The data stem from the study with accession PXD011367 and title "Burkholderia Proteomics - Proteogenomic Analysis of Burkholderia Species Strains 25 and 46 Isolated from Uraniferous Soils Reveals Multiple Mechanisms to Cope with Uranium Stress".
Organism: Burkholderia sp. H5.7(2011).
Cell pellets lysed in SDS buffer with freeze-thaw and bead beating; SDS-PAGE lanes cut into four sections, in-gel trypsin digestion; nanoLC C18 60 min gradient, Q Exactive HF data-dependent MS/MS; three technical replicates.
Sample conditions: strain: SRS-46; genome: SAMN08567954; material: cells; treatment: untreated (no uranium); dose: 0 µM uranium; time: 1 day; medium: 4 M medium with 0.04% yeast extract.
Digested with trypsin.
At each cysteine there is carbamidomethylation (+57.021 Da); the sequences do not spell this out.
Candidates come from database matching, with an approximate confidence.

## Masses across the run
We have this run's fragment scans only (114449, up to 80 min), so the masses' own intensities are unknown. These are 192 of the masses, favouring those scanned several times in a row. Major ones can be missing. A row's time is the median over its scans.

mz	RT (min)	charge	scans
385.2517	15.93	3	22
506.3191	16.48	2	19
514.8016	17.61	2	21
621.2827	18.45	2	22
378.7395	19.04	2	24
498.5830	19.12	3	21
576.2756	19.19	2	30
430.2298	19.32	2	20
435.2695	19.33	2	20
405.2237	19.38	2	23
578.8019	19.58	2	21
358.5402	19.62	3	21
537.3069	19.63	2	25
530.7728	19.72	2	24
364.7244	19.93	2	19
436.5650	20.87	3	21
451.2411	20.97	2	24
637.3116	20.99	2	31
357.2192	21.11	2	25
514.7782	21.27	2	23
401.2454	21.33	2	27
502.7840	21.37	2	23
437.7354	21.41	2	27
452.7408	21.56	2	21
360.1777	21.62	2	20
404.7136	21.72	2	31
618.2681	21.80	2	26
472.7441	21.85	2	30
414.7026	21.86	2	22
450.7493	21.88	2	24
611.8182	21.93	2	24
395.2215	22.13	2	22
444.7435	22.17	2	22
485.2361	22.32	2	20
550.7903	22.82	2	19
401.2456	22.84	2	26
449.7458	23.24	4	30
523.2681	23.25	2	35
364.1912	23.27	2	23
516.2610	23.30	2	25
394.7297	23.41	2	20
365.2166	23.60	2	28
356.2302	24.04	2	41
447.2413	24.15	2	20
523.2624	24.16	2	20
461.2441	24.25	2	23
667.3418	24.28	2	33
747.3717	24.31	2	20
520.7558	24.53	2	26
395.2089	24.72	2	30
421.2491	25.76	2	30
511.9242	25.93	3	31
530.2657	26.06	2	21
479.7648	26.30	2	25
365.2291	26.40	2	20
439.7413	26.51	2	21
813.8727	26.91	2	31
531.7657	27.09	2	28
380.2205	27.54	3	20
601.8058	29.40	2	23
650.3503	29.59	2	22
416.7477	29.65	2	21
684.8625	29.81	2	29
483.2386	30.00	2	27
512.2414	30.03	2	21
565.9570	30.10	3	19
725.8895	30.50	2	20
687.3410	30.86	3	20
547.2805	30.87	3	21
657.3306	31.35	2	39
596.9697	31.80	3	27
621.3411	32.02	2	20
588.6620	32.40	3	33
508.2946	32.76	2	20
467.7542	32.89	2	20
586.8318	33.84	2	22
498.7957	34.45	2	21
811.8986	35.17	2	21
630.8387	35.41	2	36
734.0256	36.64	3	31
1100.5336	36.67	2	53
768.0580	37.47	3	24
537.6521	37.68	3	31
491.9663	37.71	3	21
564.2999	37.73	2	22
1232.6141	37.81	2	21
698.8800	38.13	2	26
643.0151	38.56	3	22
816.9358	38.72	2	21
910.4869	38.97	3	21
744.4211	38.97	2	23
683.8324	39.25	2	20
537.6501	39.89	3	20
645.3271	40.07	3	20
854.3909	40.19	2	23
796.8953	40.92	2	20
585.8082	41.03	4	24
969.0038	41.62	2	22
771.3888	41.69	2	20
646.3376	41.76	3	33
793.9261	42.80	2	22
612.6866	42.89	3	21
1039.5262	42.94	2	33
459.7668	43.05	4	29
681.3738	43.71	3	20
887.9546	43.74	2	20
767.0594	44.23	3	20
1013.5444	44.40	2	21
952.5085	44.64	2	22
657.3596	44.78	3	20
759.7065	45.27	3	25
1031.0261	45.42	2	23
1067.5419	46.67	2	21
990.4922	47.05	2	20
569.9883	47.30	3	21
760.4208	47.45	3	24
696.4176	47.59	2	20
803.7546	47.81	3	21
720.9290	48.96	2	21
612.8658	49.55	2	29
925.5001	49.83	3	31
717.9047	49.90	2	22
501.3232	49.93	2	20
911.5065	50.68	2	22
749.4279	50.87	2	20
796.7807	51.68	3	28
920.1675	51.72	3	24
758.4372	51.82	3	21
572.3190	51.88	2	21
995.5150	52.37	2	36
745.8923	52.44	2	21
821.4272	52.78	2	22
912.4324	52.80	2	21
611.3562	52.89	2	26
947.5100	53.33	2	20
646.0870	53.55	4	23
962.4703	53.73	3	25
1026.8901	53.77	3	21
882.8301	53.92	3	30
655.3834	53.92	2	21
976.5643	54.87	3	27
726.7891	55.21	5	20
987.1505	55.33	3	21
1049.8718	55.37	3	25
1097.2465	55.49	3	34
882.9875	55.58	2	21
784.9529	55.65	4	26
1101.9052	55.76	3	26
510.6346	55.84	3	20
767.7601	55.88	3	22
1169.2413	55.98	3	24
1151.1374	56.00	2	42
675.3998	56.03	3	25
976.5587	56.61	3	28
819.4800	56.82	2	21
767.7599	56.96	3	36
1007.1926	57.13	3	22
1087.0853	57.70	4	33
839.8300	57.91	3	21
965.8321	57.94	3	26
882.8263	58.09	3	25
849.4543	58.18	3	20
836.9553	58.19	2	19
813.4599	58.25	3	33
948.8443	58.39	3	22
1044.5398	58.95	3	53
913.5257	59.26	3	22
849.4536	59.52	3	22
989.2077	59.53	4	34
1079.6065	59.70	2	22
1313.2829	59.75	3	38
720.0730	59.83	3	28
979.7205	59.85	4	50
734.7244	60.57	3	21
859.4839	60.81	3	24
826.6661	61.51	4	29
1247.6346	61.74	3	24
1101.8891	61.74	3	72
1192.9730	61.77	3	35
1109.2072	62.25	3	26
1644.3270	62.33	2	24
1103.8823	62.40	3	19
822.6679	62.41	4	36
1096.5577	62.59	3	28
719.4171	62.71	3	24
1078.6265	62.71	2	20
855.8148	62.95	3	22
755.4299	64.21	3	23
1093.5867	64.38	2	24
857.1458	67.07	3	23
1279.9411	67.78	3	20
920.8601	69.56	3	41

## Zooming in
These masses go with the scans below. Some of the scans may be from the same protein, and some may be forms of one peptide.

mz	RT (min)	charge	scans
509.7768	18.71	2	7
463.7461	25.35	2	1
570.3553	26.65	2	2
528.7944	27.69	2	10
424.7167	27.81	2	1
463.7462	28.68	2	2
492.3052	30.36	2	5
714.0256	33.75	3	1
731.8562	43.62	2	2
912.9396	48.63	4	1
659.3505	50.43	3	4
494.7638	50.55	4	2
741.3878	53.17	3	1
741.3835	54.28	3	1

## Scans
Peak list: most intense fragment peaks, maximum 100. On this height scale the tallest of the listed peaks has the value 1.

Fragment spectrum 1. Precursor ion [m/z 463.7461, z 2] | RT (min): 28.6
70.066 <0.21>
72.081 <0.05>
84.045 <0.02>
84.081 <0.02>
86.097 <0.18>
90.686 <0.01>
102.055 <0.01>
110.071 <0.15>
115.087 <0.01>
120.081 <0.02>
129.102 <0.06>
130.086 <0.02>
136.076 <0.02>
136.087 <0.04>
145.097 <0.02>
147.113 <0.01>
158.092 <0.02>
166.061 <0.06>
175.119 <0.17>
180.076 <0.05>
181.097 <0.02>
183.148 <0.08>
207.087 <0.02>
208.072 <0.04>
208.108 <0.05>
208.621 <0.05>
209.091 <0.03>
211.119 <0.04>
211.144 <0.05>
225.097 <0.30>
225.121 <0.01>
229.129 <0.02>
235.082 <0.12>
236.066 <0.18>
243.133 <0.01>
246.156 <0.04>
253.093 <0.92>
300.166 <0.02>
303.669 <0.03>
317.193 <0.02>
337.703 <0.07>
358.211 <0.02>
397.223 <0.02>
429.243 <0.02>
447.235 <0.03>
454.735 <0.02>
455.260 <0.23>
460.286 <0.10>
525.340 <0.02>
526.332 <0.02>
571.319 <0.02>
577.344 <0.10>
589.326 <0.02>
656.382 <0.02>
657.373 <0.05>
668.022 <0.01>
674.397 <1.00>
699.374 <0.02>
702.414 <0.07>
Peptide: DHPLFAAR (0.99)
From: NADH-quinone oxidoreductase (BW685_08670, A0A1R1JFC7, Burkholderia ubonensis)
Peak annotations:
175.12	y1
246.16	y2
317.19	y3
577.34	y5
674.40	y6
337.70	y6++
253.09	b2
158.09	y1-NH3
229.13	y2-NH3
300.17	y3-NH3
447.24	y4-NH3
657.37	y6-NH3
235.08	b2-H2O
225.10	a2
454.74	p-H2O++
183.15	internal PL-CO
211.14	internal PL
358.21	internal PLF
70.07	immonium P
86.10	immonium L/I
110.07	immonium H
120.08	immonium F

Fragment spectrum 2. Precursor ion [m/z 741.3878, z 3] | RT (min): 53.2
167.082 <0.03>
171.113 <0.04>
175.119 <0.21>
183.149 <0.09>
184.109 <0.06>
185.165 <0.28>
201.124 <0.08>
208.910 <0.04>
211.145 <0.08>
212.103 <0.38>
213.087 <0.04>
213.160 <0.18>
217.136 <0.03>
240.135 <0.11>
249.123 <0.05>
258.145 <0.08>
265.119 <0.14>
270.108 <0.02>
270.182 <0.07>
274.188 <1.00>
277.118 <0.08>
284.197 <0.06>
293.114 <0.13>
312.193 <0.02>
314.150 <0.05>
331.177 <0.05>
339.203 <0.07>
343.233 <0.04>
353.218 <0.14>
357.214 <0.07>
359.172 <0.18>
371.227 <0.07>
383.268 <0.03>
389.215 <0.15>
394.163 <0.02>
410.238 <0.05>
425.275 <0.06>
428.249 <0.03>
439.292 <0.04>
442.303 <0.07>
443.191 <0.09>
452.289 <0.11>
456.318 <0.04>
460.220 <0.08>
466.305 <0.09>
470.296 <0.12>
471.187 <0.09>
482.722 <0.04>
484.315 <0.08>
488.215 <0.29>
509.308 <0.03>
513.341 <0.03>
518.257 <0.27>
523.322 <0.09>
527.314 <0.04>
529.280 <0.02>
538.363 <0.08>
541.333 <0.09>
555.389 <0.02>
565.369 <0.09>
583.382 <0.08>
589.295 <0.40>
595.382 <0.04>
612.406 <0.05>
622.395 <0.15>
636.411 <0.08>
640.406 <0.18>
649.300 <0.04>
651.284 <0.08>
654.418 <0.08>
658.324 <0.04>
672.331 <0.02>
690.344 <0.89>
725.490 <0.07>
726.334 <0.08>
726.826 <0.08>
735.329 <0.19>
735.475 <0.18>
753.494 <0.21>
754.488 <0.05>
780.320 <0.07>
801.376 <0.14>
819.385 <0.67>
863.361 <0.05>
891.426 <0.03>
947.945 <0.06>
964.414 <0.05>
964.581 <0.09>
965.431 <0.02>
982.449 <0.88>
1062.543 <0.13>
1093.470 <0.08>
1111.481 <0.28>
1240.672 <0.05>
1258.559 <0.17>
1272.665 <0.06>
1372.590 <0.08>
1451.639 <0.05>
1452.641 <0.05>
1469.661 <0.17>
Peptide: VLGSLLGLPNFEYETADEVR (0.95)
From: a variant or close relative of NADH-quinone oxidoreductase (BW685_08670, A0A1R1JFC7, Burkholderia ubonensis)
Peak annotations:
175.12	y1
274.19	y2
518.26	y4
589.30	y5
690.34	y6
819.39	y7
982.45	y8
1111.48	y9
1258.56	y10
1372.59	y11
1469.66	y12
735.33	y12++
213.16	b2
270.18	b3
357.21	b4
470.30	b5
583.38	b6
640.41	b7
753.49	b8
964.58	b10
672.33	y6-H2O
801.38	y7-H2O
965.43	y8-NH3
482.72	y8-H2O++
1093.47	y9-H2O
1451.64	y12-H2O
1452.64	y12-NH3
726.33	y12-H2O++
726.83	y12-NH3++
339.20	b4-H2O
452.29	b5-H2O
565.37	b6-H2O
622.40	b7-H2O
735.48	b8-H2O
185.17	a2
442.30	a5
555.39	a6
612.41	a7
725.49	a8
171.11	internal LG
183.15	internal LP-CO
184.11	internal PN-CO
201.12	internal SL
211.15	internal LP
212.10	internal PN
240.14	internal LGS-H2O
249.12	internal FE-CO
258.15	internal LGS
265.12	internal EY-CO
277.12	internal FE
284.20	internal LLG
293.11	internal EY
359.17	internal PNF
371.23	internal LGSL
394.16	internal YET
488.22	internal PNFE
780.32	internal PNFEYE

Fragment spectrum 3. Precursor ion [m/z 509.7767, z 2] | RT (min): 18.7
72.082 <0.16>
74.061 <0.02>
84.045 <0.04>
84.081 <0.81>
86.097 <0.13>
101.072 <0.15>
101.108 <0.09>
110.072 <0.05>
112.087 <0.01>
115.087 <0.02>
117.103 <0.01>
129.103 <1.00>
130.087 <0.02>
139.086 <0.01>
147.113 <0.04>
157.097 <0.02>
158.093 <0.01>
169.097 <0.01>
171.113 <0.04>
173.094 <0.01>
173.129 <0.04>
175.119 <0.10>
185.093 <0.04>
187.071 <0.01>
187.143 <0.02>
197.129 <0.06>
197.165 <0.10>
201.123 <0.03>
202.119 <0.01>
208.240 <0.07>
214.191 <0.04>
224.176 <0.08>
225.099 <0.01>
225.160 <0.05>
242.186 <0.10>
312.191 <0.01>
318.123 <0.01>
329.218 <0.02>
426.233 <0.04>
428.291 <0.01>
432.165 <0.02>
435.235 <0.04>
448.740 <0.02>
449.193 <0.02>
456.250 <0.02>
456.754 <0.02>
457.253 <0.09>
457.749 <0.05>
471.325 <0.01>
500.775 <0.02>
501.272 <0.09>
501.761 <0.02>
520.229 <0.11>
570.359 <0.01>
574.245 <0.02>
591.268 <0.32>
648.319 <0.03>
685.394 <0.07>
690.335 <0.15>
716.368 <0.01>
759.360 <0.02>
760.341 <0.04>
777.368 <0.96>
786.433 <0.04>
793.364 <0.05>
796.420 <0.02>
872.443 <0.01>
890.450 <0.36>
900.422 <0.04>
Peptide: KLSVAANCR (0.99)
From: NADH-quinone oxidoreductase (BW685_08670, A0A1R1JFC7, Burkholderia ubonensis)
Peak annotations:
175.12	y1
449.19	y3
520.23	y4
591.27	y5
690.34	y6
777.37	y7
890.45	y8
242.19	b2
329.22	b3
428.29	b4
570.36	b6
158.09	y1-NH3
318.12	y2-NH3
432.17	y3-NH3
574.25	y5-NH3
759.36	y7-H2O
760.34	y7-NH3
872.44	y8-H2O
224.18	b2-H2O
225.16	b2-NH3
312.19	b3-NH3
101.11	a1
214.19	a2
500.78	p-H2O++
171.11	internal VA
173.13	internal LS-CO
201.12	internal LS
72.08	immonium V
84.08	immonium K-NH3
86.10	immonium L/I
112.09	immonium R-NH3

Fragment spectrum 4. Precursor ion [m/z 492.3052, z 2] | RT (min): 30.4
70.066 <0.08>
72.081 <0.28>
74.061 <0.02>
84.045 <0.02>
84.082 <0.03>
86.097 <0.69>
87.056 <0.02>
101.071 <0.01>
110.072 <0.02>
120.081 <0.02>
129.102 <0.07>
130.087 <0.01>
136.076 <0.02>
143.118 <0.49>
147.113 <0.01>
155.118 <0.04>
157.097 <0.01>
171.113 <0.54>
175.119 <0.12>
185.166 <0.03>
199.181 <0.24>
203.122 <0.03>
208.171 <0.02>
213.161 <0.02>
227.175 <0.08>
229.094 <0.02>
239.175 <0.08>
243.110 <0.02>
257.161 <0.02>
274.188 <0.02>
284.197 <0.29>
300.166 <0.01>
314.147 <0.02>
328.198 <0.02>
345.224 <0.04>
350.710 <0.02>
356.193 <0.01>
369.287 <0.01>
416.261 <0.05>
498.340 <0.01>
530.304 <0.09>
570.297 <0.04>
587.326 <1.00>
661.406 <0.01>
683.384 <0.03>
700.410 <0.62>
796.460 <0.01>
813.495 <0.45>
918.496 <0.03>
Peptide: AVLLGNAAVR (0.99)
From: NADH-quinone oxidoreductase (BW685_08670, A0A1R1JFC7, Burkholderia ubonensis)
Peak annotations:
175.12	y1
274.19	y2
345.22	y3
416.26	y4
530.30	y5
587.33	y6
700.41	y7
350.71	y7++
813.50	y8
171.11	b2
284.20	b3
257.16	y2-NH3
328.20	y3-NH3
570.30	y6-NH3
683.38	y7-NH3
143.12	a2
185.17	internal VL-CO
199.18	internal LL-CO
213.16	internal VL
227.18	internal LL
243.11	internal GNA
314.15	internal GNAA
356.19	internal LGNA
72.08	immonium V
86.10	immonium L/I
87.06	immonium N

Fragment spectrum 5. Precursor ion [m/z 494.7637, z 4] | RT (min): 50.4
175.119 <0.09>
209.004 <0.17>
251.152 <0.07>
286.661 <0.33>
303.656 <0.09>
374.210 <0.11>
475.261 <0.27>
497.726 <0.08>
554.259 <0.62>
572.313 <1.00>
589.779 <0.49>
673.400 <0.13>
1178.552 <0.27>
Peptide: LHFLHATGDDALIPTAQR (0.90)
From: NADH-quinone oxidoreductase (BW685_08670, A0A1R1JFC7, Burkholderia ubonensis)
Peak annotations:
175.12	y1
374.21	y3
475.26	y4
572.31	y5
286.66	y5++
251.15	b2
554.26	b10++
1178.55	b11
589.78	b11++

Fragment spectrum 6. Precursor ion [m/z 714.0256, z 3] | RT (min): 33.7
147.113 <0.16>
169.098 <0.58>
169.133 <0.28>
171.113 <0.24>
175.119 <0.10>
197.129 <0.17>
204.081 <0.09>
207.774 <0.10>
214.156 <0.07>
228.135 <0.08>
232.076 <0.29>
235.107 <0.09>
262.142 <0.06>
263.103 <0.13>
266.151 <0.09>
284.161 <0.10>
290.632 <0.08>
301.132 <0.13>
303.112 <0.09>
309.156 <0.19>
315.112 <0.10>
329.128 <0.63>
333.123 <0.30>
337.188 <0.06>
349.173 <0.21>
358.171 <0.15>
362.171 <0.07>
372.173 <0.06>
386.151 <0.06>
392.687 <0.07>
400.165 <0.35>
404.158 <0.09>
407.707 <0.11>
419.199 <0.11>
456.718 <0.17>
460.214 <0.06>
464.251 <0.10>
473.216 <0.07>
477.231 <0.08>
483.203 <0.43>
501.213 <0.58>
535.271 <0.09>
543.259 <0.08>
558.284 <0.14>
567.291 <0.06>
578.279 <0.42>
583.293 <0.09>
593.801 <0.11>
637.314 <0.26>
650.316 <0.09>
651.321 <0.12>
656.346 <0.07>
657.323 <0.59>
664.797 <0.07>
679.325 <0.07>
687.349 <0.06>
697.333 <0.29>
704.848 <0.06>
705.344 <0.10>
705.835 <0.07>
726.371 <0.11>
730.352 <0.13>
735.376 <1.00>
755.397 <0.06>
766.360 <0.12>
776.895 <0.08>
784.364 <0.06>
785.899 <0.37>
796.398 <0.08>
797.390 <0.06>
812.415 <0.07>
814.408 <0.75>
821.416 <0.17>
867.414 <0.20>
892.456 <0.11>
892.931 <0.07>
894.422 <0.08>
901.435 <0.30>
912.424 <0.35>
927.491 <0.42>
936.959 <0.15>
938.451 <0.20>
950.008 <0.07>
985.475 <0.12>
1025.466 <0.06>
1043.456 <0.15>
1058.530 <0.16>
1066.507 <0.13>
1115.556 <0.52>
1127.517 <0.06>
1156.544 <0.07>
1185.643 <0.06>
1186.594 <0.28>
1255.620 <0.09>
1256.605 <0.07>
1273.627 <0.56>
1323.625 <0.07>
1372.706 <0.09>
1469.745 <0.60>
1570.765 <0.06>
Peptide: AVPACATPVSAGMIVHTQSDK (0.99)
From: a variant or close relative of NADH-quinone oxidoreductase (BW685_08670, A0A1R1JFC7, Burkholderia ubonensis)
Peak annotations:
147.11	y1
262.14	y2
349.17	y3
477.23	y4
578.28	y5
358.17	y6++
814.41	y7
407.71	y7++
927.49	y8
464.25	y8++
1058.53	y9
1115.56	y10
558.28	y10++
1186.59	y11
593.80	y11++
1273.63	y12
637.31	y12++
1372.71	y13
1469.75	y14
735.38	y14++
785.90	y15++
821.42	y16++
901.44	y17++
936.96	y18++
985.48	y19++
657.32	y19+++
171.11	b2
697.33	y6-H2O
796.40	y7-H2O
797.39	y7-NH3
1255.62	y12-H2O
1256.61	y12-NH3
726.37	y14-H2O++
776.90	y15-H2O++
812.42	y16-H2O++
892.93	y17-NH3++
169.10	internal PA
169.13	internal VP-CO
197.13	internal VP
204.08	internal AC-CO
232.08	internal AC
266.15	internal PVS-H2O
284.16	internal PVS
303.11	internal ACA
315.11	internal CAT-H2O
329.13	internal PAC
333.12	internal CAT
400.17	internal PACA
404.16	internal ACAT
501.21	internal PACAT
543.26	internal PVSAGM

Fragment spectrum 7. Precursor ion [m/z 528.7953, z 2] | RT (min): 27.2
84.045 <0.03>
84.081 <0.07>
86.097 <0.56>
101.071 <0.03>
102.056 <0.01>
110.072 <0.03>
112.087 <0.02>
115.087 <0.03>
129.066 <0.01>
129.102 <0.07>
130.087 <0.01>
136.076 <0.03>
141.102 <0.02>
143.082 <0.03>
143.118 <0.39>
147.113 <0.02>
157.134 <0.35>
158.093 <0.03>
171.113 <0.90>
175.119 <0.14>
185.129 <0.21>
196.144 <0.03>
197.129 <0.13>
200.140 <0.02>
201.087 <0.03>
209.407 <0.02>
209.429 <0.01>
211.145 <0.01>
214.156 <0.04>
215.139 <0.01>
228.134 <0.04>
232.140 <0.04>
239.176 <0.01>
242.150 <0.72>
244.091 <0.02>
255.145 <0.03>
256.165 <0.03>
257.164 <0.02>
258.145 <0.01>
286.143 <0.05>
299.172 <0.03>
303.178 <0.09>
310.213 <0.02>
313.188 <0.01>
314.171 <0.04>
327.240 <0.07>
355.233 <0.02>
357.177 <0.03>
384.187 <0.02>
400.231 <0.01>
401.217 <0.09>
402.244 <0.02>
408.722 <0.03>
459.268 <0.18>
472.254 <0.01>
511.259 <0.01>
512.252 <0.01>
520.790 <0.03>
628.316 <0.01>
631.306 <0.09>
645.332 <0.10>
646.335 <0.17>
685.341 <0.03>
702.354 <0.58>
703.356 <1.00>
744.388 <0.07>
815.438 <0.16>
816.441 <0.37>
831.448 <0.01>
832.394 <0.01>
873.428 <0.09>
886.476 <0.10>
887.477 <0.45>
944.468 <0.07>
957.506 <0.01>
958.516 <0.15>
Peptide: VAALGDAGVAGR (0.99)
From: NADH-quinone oxidoreductase (BW685_08670, A0A1R1JFC7, Burkholderia ubonensis)
Peak annotations:
175.12	y1
232.14	y2
303.18	y3
402.24	y4
459.27	y5
645.33	y7
702.35	y8
815.44	y9
886.48	y10
957.51	y11
171.11	b2
242.15	b3
355.23	b4
158.09	y1-NH3
143.12	a2
214.16	a3
327.24	a4
101.07	internal AG-CO
115.09	internal AA-CO
129.07	internal AG
143.08	internal AA
157.13	internal AL-CO
185.13	internal AL
228.13	internal AGV
244.09	internal GDA
256.17	internal AAL
299.17	internal AGVA
313.19	internal AALG
357.18	internal ALGD
86.10	immonium L/I
112.09	immonium R-NH3

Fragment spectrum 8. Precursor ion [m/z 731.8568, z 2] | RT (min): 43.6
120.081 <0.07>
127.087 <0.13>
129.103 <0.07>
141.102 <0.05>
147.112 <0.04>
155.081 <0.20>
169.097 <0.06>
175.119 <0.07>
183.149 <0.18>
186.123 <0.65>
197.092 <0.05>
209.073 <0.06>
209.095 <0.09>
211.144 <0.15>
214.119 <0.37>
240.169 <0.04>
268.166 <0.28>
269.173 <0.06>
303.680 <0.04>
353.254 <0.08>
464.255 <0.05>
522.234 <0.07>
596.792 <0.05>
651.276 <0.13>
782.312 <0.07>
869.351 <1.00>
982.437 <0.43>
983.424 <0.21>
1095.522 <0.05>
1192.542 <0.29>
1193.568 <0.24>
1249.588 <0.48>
Peptide: NVGPLISMEEMSR (0.99)
From: NADH-quinone oxidoreductase (BW685_08670, A0A1R1JFC7, Burkholderia ubonensis)
Peak annotations:
175.12	y1
522.23	y4
651.28	y5
782.31	y6
869.35	y7
982.44	y8
1095.52	y9
596.79	y10++
1249.59	y11
214.12	b2
197.09	b2-NH3
464.26	b5-NH3
186.12	a2
127.09	internal GP-CO
155.08	internal GP
183.15	internal PL-CO
211.14	internal PL
268.17	internal GPL

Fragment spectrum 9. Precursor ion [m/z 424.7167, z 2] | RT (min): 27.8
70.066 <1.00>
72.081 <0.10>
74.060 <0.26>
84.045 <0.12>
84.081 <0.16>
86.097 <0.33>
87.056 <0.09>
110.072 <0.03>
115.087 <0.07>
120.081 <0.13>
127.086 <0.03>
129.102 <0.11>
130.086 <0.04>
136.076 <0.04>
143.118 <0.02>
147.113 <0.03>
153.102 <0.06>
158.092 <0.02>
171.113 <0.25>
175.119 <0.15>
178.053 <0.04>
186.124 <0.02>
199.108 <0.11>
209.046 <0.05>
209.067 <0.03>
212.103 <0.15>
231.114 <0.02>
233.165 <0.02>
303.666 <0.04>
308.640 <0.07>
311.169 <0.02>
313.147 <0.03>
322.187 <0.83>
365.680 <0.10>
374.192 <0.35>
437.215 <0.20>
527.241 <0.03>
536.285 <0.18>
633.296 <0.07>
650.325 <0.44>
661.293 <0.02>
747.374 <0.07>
Peptide: TPNVDFR (0.99)
From: NADH-quinone oxidoreductase (BW685_08670, A0A1R1JFC7, Burkholderia ubonensis)
Peak annotations:
175.12	y1
322.19	y2
437.22	y3
536.29	y4
650.33	y5
747.37	y6
374.19	y6++
199.11	b2
313.15	b3
527.24	b5
158.09	y1-NH3
633.30	y5-NH3
365.68	y6-NH3++
74.06	a1
171.11	a2
212.10	internal PN
311.17	internal PNV
70.07	immonium P
72.08	immonium V
87.06	immonium N
120.08	immonium F

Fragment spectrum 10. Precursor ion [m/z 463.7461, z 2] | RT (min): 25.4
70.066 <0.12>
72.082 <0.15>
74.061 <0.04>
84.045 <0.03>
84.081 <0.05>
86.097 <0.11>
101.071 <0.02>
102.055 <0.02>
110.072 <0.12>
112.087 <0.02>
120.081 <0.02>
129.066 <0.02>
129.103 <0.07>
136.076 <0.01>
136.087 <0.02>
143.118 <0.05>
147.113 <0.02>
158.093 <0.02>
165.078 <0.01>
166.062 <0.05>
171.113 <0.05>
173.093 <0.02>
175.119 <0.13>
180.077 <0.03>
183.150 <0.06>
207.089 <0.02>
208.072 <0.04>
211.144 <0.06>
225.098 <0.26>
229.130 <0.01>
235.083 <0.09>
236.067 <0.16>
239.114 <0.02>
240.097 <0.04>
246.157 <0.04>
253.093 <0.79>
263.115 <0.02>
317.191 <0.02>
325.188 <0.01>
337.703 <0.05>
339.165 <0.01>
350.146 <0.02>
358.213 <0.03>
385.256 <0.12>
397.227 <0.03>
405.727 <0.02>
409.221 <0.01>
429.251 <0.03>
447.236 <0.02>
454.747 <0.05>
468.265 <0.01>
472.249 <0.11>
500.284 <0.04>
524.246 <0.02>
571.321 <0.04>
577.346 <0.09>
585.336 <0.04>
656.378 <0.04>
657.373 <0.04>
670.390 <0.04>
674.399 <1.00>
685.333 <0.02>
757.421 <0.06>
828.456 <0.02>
Same precursor as scan 1, but 3 min earlier. Shared peaks include scan 1's b2, y1, y2, y3, y5, y6 and y6++.
Peptide: DHPLFAAR (0.99)
From: NADH-quinone oxidoreductase (BW685_08670, A0A1R1JFC7, Burkholderia ubonensis)
Peak annotations:
175.12	y1
246.16	y2
317.19	y3
577.35	y5
674.40	y6
337.70	y6++
253.09	b2
350.15	b3
158.09	y1-NH3
229.13	y2-NH3
447.24	y4-NH3
657.37	y6-NH3
235.08	b2-H2O
225.10	a2
183.15	internal PL-CO
211.14	internal PL
358.21	internal PLF
429.25	internal PLFA
500.28	internal PLFAA
70.07	immonium P
86.10	immonium L/I
110.07	immonium H
112.09	immonium R-NH3
120.08	immonium F
Probably co-isolated: VATALPEAR (2+), giving b2 171.11, y4 472.25, y5 585.34, y6 656.38, y7 757.42, y8 828.46

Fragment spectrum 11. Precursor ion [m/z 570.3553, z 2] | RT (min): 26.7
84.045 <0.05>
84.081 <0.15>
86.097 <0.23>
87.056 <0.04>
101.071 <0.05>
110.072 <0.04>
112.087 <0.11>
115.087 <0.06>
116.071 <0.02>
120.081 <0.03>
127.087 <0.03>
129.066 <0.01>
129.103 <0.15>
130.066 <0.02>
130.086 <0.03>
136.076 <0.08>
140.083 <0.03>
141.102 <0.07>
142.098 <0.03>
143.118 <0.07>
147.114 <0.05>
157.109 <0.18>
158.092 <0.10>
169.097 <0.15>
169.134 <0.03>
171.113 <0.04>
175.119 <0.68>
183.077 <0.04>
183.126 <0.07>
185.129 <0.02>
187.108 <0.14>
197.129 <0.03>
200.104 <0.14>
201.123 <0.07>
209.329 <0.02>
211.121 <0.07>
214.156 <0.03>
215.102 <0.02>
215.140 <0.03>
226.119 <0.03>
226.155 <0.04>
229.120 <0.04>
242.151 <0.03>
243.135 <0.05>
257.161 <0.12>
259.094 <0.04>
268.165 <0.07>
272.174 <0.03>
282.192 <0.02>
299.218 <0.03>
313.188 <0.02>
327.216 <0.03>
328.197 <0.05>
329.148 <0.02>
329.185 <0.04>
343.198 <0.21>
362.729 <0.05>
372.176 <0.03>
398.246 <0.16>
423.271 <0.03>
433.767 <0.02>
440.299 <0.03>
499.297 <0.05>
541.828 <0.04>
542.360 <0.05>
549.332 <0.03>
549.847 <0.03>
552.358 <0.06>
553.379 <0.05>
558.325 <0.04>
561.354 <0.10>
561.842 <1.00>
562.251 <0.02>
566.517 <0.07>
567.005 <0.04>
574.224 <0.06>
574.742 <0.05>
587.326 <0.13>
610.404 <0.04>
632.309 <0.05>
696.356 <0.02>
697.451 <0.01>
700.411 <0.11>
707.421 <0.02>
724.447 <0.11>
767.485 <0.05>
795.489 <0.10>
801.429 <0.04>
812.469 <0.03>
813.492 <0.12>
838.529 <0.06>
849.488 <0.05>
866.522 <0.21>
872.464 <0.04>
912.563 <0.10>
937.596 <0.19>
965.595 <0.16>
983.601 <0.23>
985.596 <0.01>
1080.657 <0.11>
Relative to scan 4, the neutral mass is about 156.10 Da heavier. Recurring here: that scan's y1, y6, y7 and y8. Moved by the same mass: scan 4's b2 to 327.22 (b3 here), b3 to 440.30 (b4 here).
Peptide: RAVLLGNAAVR (0.99)
From: NADH-quinone oxidoreductase (BW685_08670, A0A1R1JFC7, Burkholderia ubonensis)
Peak annotations:
175.12	y1
587.33	y6
700.41	y7
813.49	y8
912.56	y9
983.60	y10
327.22	b3
440.30	b4
553.38	b5
610.40	b6
724.45	b7
362.73	b7++
795.49	b8
398.25	b8++
866.52	b9
433.77	b9++
965.60	b10
157.11	y1-H2O
158.09	y1-NH3
257.16	y2-NH3
328.20	y3-NH3
211.12	b2-NH3
423.27	b4-NH3
707.42	b7-NH3
849.49	b9-NH3
299.22	a3
767.49	a8
838.53	a9
937.60	a10
561.35	p-H2O++
561.84	p-NH3++
143.12	internal AV-CO
171.11	internal AV
242.15	internal AAV
86.10	immonium L/I
87.06	immonium N
112.09	immonium R-NH3

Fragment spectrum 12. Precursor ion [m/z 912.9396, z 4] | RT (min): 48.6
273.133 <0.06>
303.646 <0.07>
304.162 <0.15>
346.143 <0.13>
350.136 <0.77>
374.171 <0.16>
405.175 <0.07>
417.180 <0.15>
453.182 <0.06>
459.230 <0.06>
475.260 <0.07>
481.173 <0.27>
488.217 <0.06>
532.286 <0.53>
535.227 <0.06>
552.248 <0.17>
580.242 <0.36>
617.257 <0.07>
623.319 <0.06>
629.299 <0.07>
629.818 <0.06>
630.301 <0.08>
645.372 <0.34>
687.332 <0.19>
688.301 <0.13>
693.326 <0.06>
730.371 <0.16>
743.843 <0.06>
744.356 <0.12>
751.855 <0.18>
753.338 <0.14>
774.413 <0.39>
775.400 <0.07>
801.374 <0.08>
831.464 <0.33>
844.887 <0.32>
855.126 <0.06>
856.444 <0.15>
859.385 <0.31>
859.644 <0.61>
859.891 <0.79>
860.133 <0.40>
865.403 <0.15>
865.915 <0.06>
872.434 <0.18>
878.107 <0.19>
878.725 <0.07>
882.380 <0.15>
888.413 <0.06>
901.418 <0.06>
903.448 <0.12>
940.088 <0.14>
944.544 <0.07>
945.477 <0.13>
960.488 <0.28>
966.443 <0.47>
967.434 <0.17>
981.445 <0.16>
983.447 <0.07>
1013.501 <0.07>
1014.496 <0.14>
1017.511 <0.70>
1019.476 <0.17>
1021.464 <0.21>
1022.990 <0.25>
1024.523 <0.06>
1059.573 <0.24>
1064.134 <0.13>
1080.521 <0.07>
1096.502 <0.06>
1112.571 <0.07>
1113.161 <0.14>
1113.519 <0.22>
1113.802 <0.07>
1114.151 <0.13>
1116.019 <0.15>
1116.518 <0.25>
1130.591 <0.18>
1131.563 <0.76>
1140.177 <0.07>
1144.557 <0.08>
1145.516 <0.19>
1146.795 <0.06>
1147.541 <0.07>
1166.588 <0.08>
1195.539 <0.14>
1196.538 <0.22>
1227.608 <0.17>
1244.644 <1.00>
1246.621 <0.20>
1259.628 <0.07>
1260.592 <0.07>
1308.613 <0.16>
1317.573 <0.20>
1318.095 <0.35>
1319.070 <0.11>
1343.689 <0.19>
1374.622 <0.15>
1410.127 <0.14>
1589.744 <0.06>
Peptide: VLPFENEAINECWISDKDRFSYEGLNSEER as its M+2 isotope (0.35) or VLPFEN[Deamidated]EAINECWISDKDRFSYEGLNSEER as its M+1 isotope (0.30) or VLPFENEAIN[Deamidated]ECWISDKDRFSYEGLNSEER as its M+1 isotope (0.20)
From: a variant or close relative of NADH-quinone oxidoreductase (BW685_08670, A0A1R1JFC7, Burkholderia ubonensis)
Peak annotations, assuming the first:
304.16	y2
1096.50	y9
743.84	y12++
801.37	y13++
865.40	y14++
966.44	y16++
1022.99	y17++
1116.02	y18++
744.36	y18+++
1317.57	y21++
878.73	y21+++
940.09	y23+++
1064.13	y26+++
1113.16	y27+++
1145.52	y28+++
859.39	y28++++
967.43	b24+++
617.26	y5-NH3
1014.50	b17-H2O++
859.64	y28++++ isotope
859.89	y28++++ 2nd isotope
1116.52	y18++ isotope

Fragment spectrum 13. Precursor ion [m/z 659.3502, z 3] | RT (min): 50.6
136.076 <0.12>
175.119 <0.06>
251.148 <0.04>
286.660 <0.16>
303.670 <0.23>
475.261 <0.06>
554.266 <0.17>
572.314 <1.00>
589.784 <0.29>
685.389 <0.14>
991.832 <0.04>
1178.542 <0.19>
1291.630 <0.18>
The same neutral mass as scan 5, at another charge and at about the same time. Recurring here: that scan's b2, b10++, b11, b11++, y1, y4, y5 and y5++.
Peptide: LHFLHATGDDALIPTAQR (0.90)
From: NADH-quinone oxidoreductase (BW685_08670, A0A1R1JFC7, Burkholderia ubonensis)
Peak annotations:
175.12	y1
475.26	y4
572.31	y5
286.66	y5++
685.39	y6
251.15	b2
554.27	b10++
1178.54	b11
589.78	b11++
1291.63	b12

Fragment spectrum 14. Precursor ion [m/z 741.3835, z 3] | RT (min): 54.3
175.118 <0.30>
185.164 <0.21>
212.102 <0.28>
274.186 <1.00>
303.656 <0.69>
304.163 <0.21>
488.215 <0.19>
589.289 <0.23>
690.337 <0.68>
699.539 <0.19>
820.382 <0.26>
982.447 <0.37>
The same precursor as scan 2. The peaks in common include scan 2's y1, y2, y5, y6 and y8.
Peptide: VLGSLLGLPNFEYETADEVR (0.90)
From: a variant or close relative of NADH-quinone oxidoreductase (BW685_08670, A0A1R1JFC7, Burkholderia ubonensis)
Peak annotations:
175.12	y1
274.19	y2
589.29	y5
690.34	y6
982.45	y8
820.38	y14++
185.16	a2
212.10	internal PN
488.22	internal PNFE

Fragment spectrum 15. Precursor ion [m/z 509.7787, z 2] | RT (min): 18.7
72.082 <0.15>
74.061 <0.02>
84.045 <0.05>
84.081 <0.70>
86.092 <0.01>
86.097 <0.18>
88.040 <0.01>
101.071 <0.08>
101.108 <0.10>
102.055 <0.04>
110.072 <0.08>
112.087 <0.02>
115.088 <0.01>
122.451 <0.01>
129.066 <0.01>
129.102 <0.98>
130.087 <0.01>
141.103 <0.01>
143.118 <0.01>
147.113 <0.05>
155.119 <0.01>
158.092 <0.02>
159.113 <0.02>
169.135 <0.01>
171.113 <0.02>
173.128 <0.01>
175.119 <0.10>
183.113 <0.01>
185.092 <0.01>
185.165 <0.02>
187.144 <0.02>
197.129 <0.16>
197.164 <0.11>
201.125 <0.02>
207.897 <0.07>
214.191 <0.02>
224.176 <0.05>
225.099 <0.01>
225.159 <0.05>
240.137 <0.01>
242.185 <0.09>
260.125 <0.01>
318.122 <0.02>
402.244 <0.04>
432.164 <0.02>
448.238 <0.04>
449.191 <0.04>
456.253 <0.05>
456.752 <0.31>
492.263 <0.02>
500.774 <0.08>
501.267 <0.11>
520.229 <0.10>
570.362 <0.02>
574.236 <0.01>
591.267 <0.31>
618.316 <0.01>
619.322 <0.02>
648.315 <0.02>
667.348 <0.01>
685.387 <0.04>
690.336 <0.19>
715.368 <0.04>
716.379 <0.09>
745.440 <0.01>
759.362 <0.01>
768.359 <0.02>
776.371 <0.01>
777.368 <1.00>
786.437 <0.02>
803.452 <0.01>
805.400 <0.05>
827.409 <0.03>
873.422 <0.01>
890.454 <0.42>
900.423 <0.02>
Same precursor as scan 3 and at about the same time. The peaks in common include that scan's b6, y1, y3, y4, y5, y6, y7 and y8.
Peptide: KLSVAANCR (0.99)
From: NADH-quinone oxidoreductase (BW685_08670, A0A1R1JFC7, Burkholderia ubonensis)
Peak annotations:
175.12	y1
449.19	y3
520.23	y4
591.27	y5
690.34	y6
777.37	y7
890.45	y8
242.19	b2
570.36	b6
158.09	y1-NH3
318.12	y2-NH3
432.16	y3-NH3
574.24	y5-NH3
759.36	y7-H2O
873.42	y8-NH3
224.18	b2-H2O
225.16	b2-NH3
827.41	b8-NH3
101.11	a1
214.19	a2
500.77	p-H2O++
501.27	p-NH3++
143.12	internal VA-CO
171.11	internal VA
173.13	internal LS-CO
183.11	internal LS-H2O
201.13	internal LS
72.08	immonium V
84.08	immonium K-NH3
86.10	immonium L/I
112.09	immonium R-NH3

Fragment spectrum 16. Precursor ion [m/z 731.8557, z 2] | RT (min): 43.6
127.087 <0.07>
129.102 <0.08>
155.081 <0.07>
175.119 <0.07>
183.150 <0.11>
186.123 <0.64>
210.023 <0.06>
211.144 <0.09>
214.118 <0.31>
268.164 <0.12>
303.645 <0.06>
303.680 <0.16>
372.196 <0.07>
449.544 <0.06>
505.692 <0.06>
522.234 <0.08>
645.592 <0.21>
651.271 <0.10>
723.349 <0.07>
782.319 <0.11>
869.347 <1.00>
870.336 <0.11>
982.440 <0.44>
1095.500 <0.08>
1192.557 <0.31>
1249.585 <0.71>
Same precursor as scan 8 and at about the same time. Recurring here: that scan's y1, y4, y5, y6, y7, y8, y9 and y11.
Peptide: NVGPLISMEEMSR (0.99)
From: NADH-quinone oxidoreductase (BW685_08670, A0A1R1JFC7, Burkholderia ubonensis)
Peak annotations:
175.12	y1
522.23	y4
651.27	y5
782.32	y6
869.35	y7
982.44	y8
1095.50	y9
1192.56	y10
1249.59	y11
214.12	b2
186.12	a2
723.35	p-NH3++
127.09	internal GP-CO
155.08	internal GP
183.15	internal PL-CO
211.14	internal PL
268.16	internal GPL

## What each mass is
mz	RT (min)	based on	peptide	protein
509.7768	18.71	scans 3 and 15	KLSVAANCR	NADH-quinone oxidoreductase (A0A1R1JFC7)
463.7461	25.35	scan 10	DHPLFAAR	NADH-quinone oxidoreductase (A0A1R1JFC7)
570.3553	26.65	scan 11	RAVLLGNAAVR	NADH-quinone oxidoreductase (A0A1R1JFC7)
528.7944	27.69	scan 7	VAALGDAGVAGR	NADH-quinone oxidoreductase (A0A1R1JFC7)
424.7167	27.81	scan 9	TPNVDFR	NADH-quinone oxidoreductase (A0A1R1JFC7)
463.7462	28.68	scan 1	DHPLFAAR	NADH-quinone oxidoreductase (A0A1R1JFC7)
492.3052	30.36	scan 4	AVLLGNAAVR	NADH-quinone oxidoreductase (A0A1R1JFC7)
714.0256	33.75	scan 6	AVPACATPVSAGMIVHTQSDK	a variant or close relative of NADH-quinone oxidoreductase (A0A1R1JFC7)
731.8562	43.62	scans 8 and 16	NVGPLISMEEMSR	NADH-quinone oxidoreductase (A0A1R1JFC7)
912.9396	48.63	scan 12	VLPFENEAINECWISDKDRFSYEGLNSEER as its M+2 isotope (uncertain)	a variant or close relative of NADH-quinone oxidoreductase (A0A1R1JFC7)
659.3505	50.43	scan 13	LHFLHATGDDALIPTAQR	NADH-quinone oxidoreductase (A0A1R1JFC7)
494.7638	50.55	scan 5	LHFLHATGDDALIPTAQR	NADH-quinone oxidoreductase (A0A1R1JFC7)
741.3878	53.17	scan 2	VLGSLLGLPNFEYETADEVR	a variant or close relative of NADH-quinone oxidoreductase (A0A1R1JFC7)
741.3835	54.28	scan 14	VLGSLLGLPNFEYETADEVR	a variant or close relative of NADH-quinone oxidoreductase (A0A1R1JFC7)

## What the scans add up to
- Scans 1, 2, 3, 4, 5, 6, 7, 8, 9, 10, 11, 12, 13, 14, 15 and 16: 11 peptides of NADH-quinone oxidoreductase (BW685_08670, A0A1R1JFC7, Burkholderia ubonensis) or of its close relatives.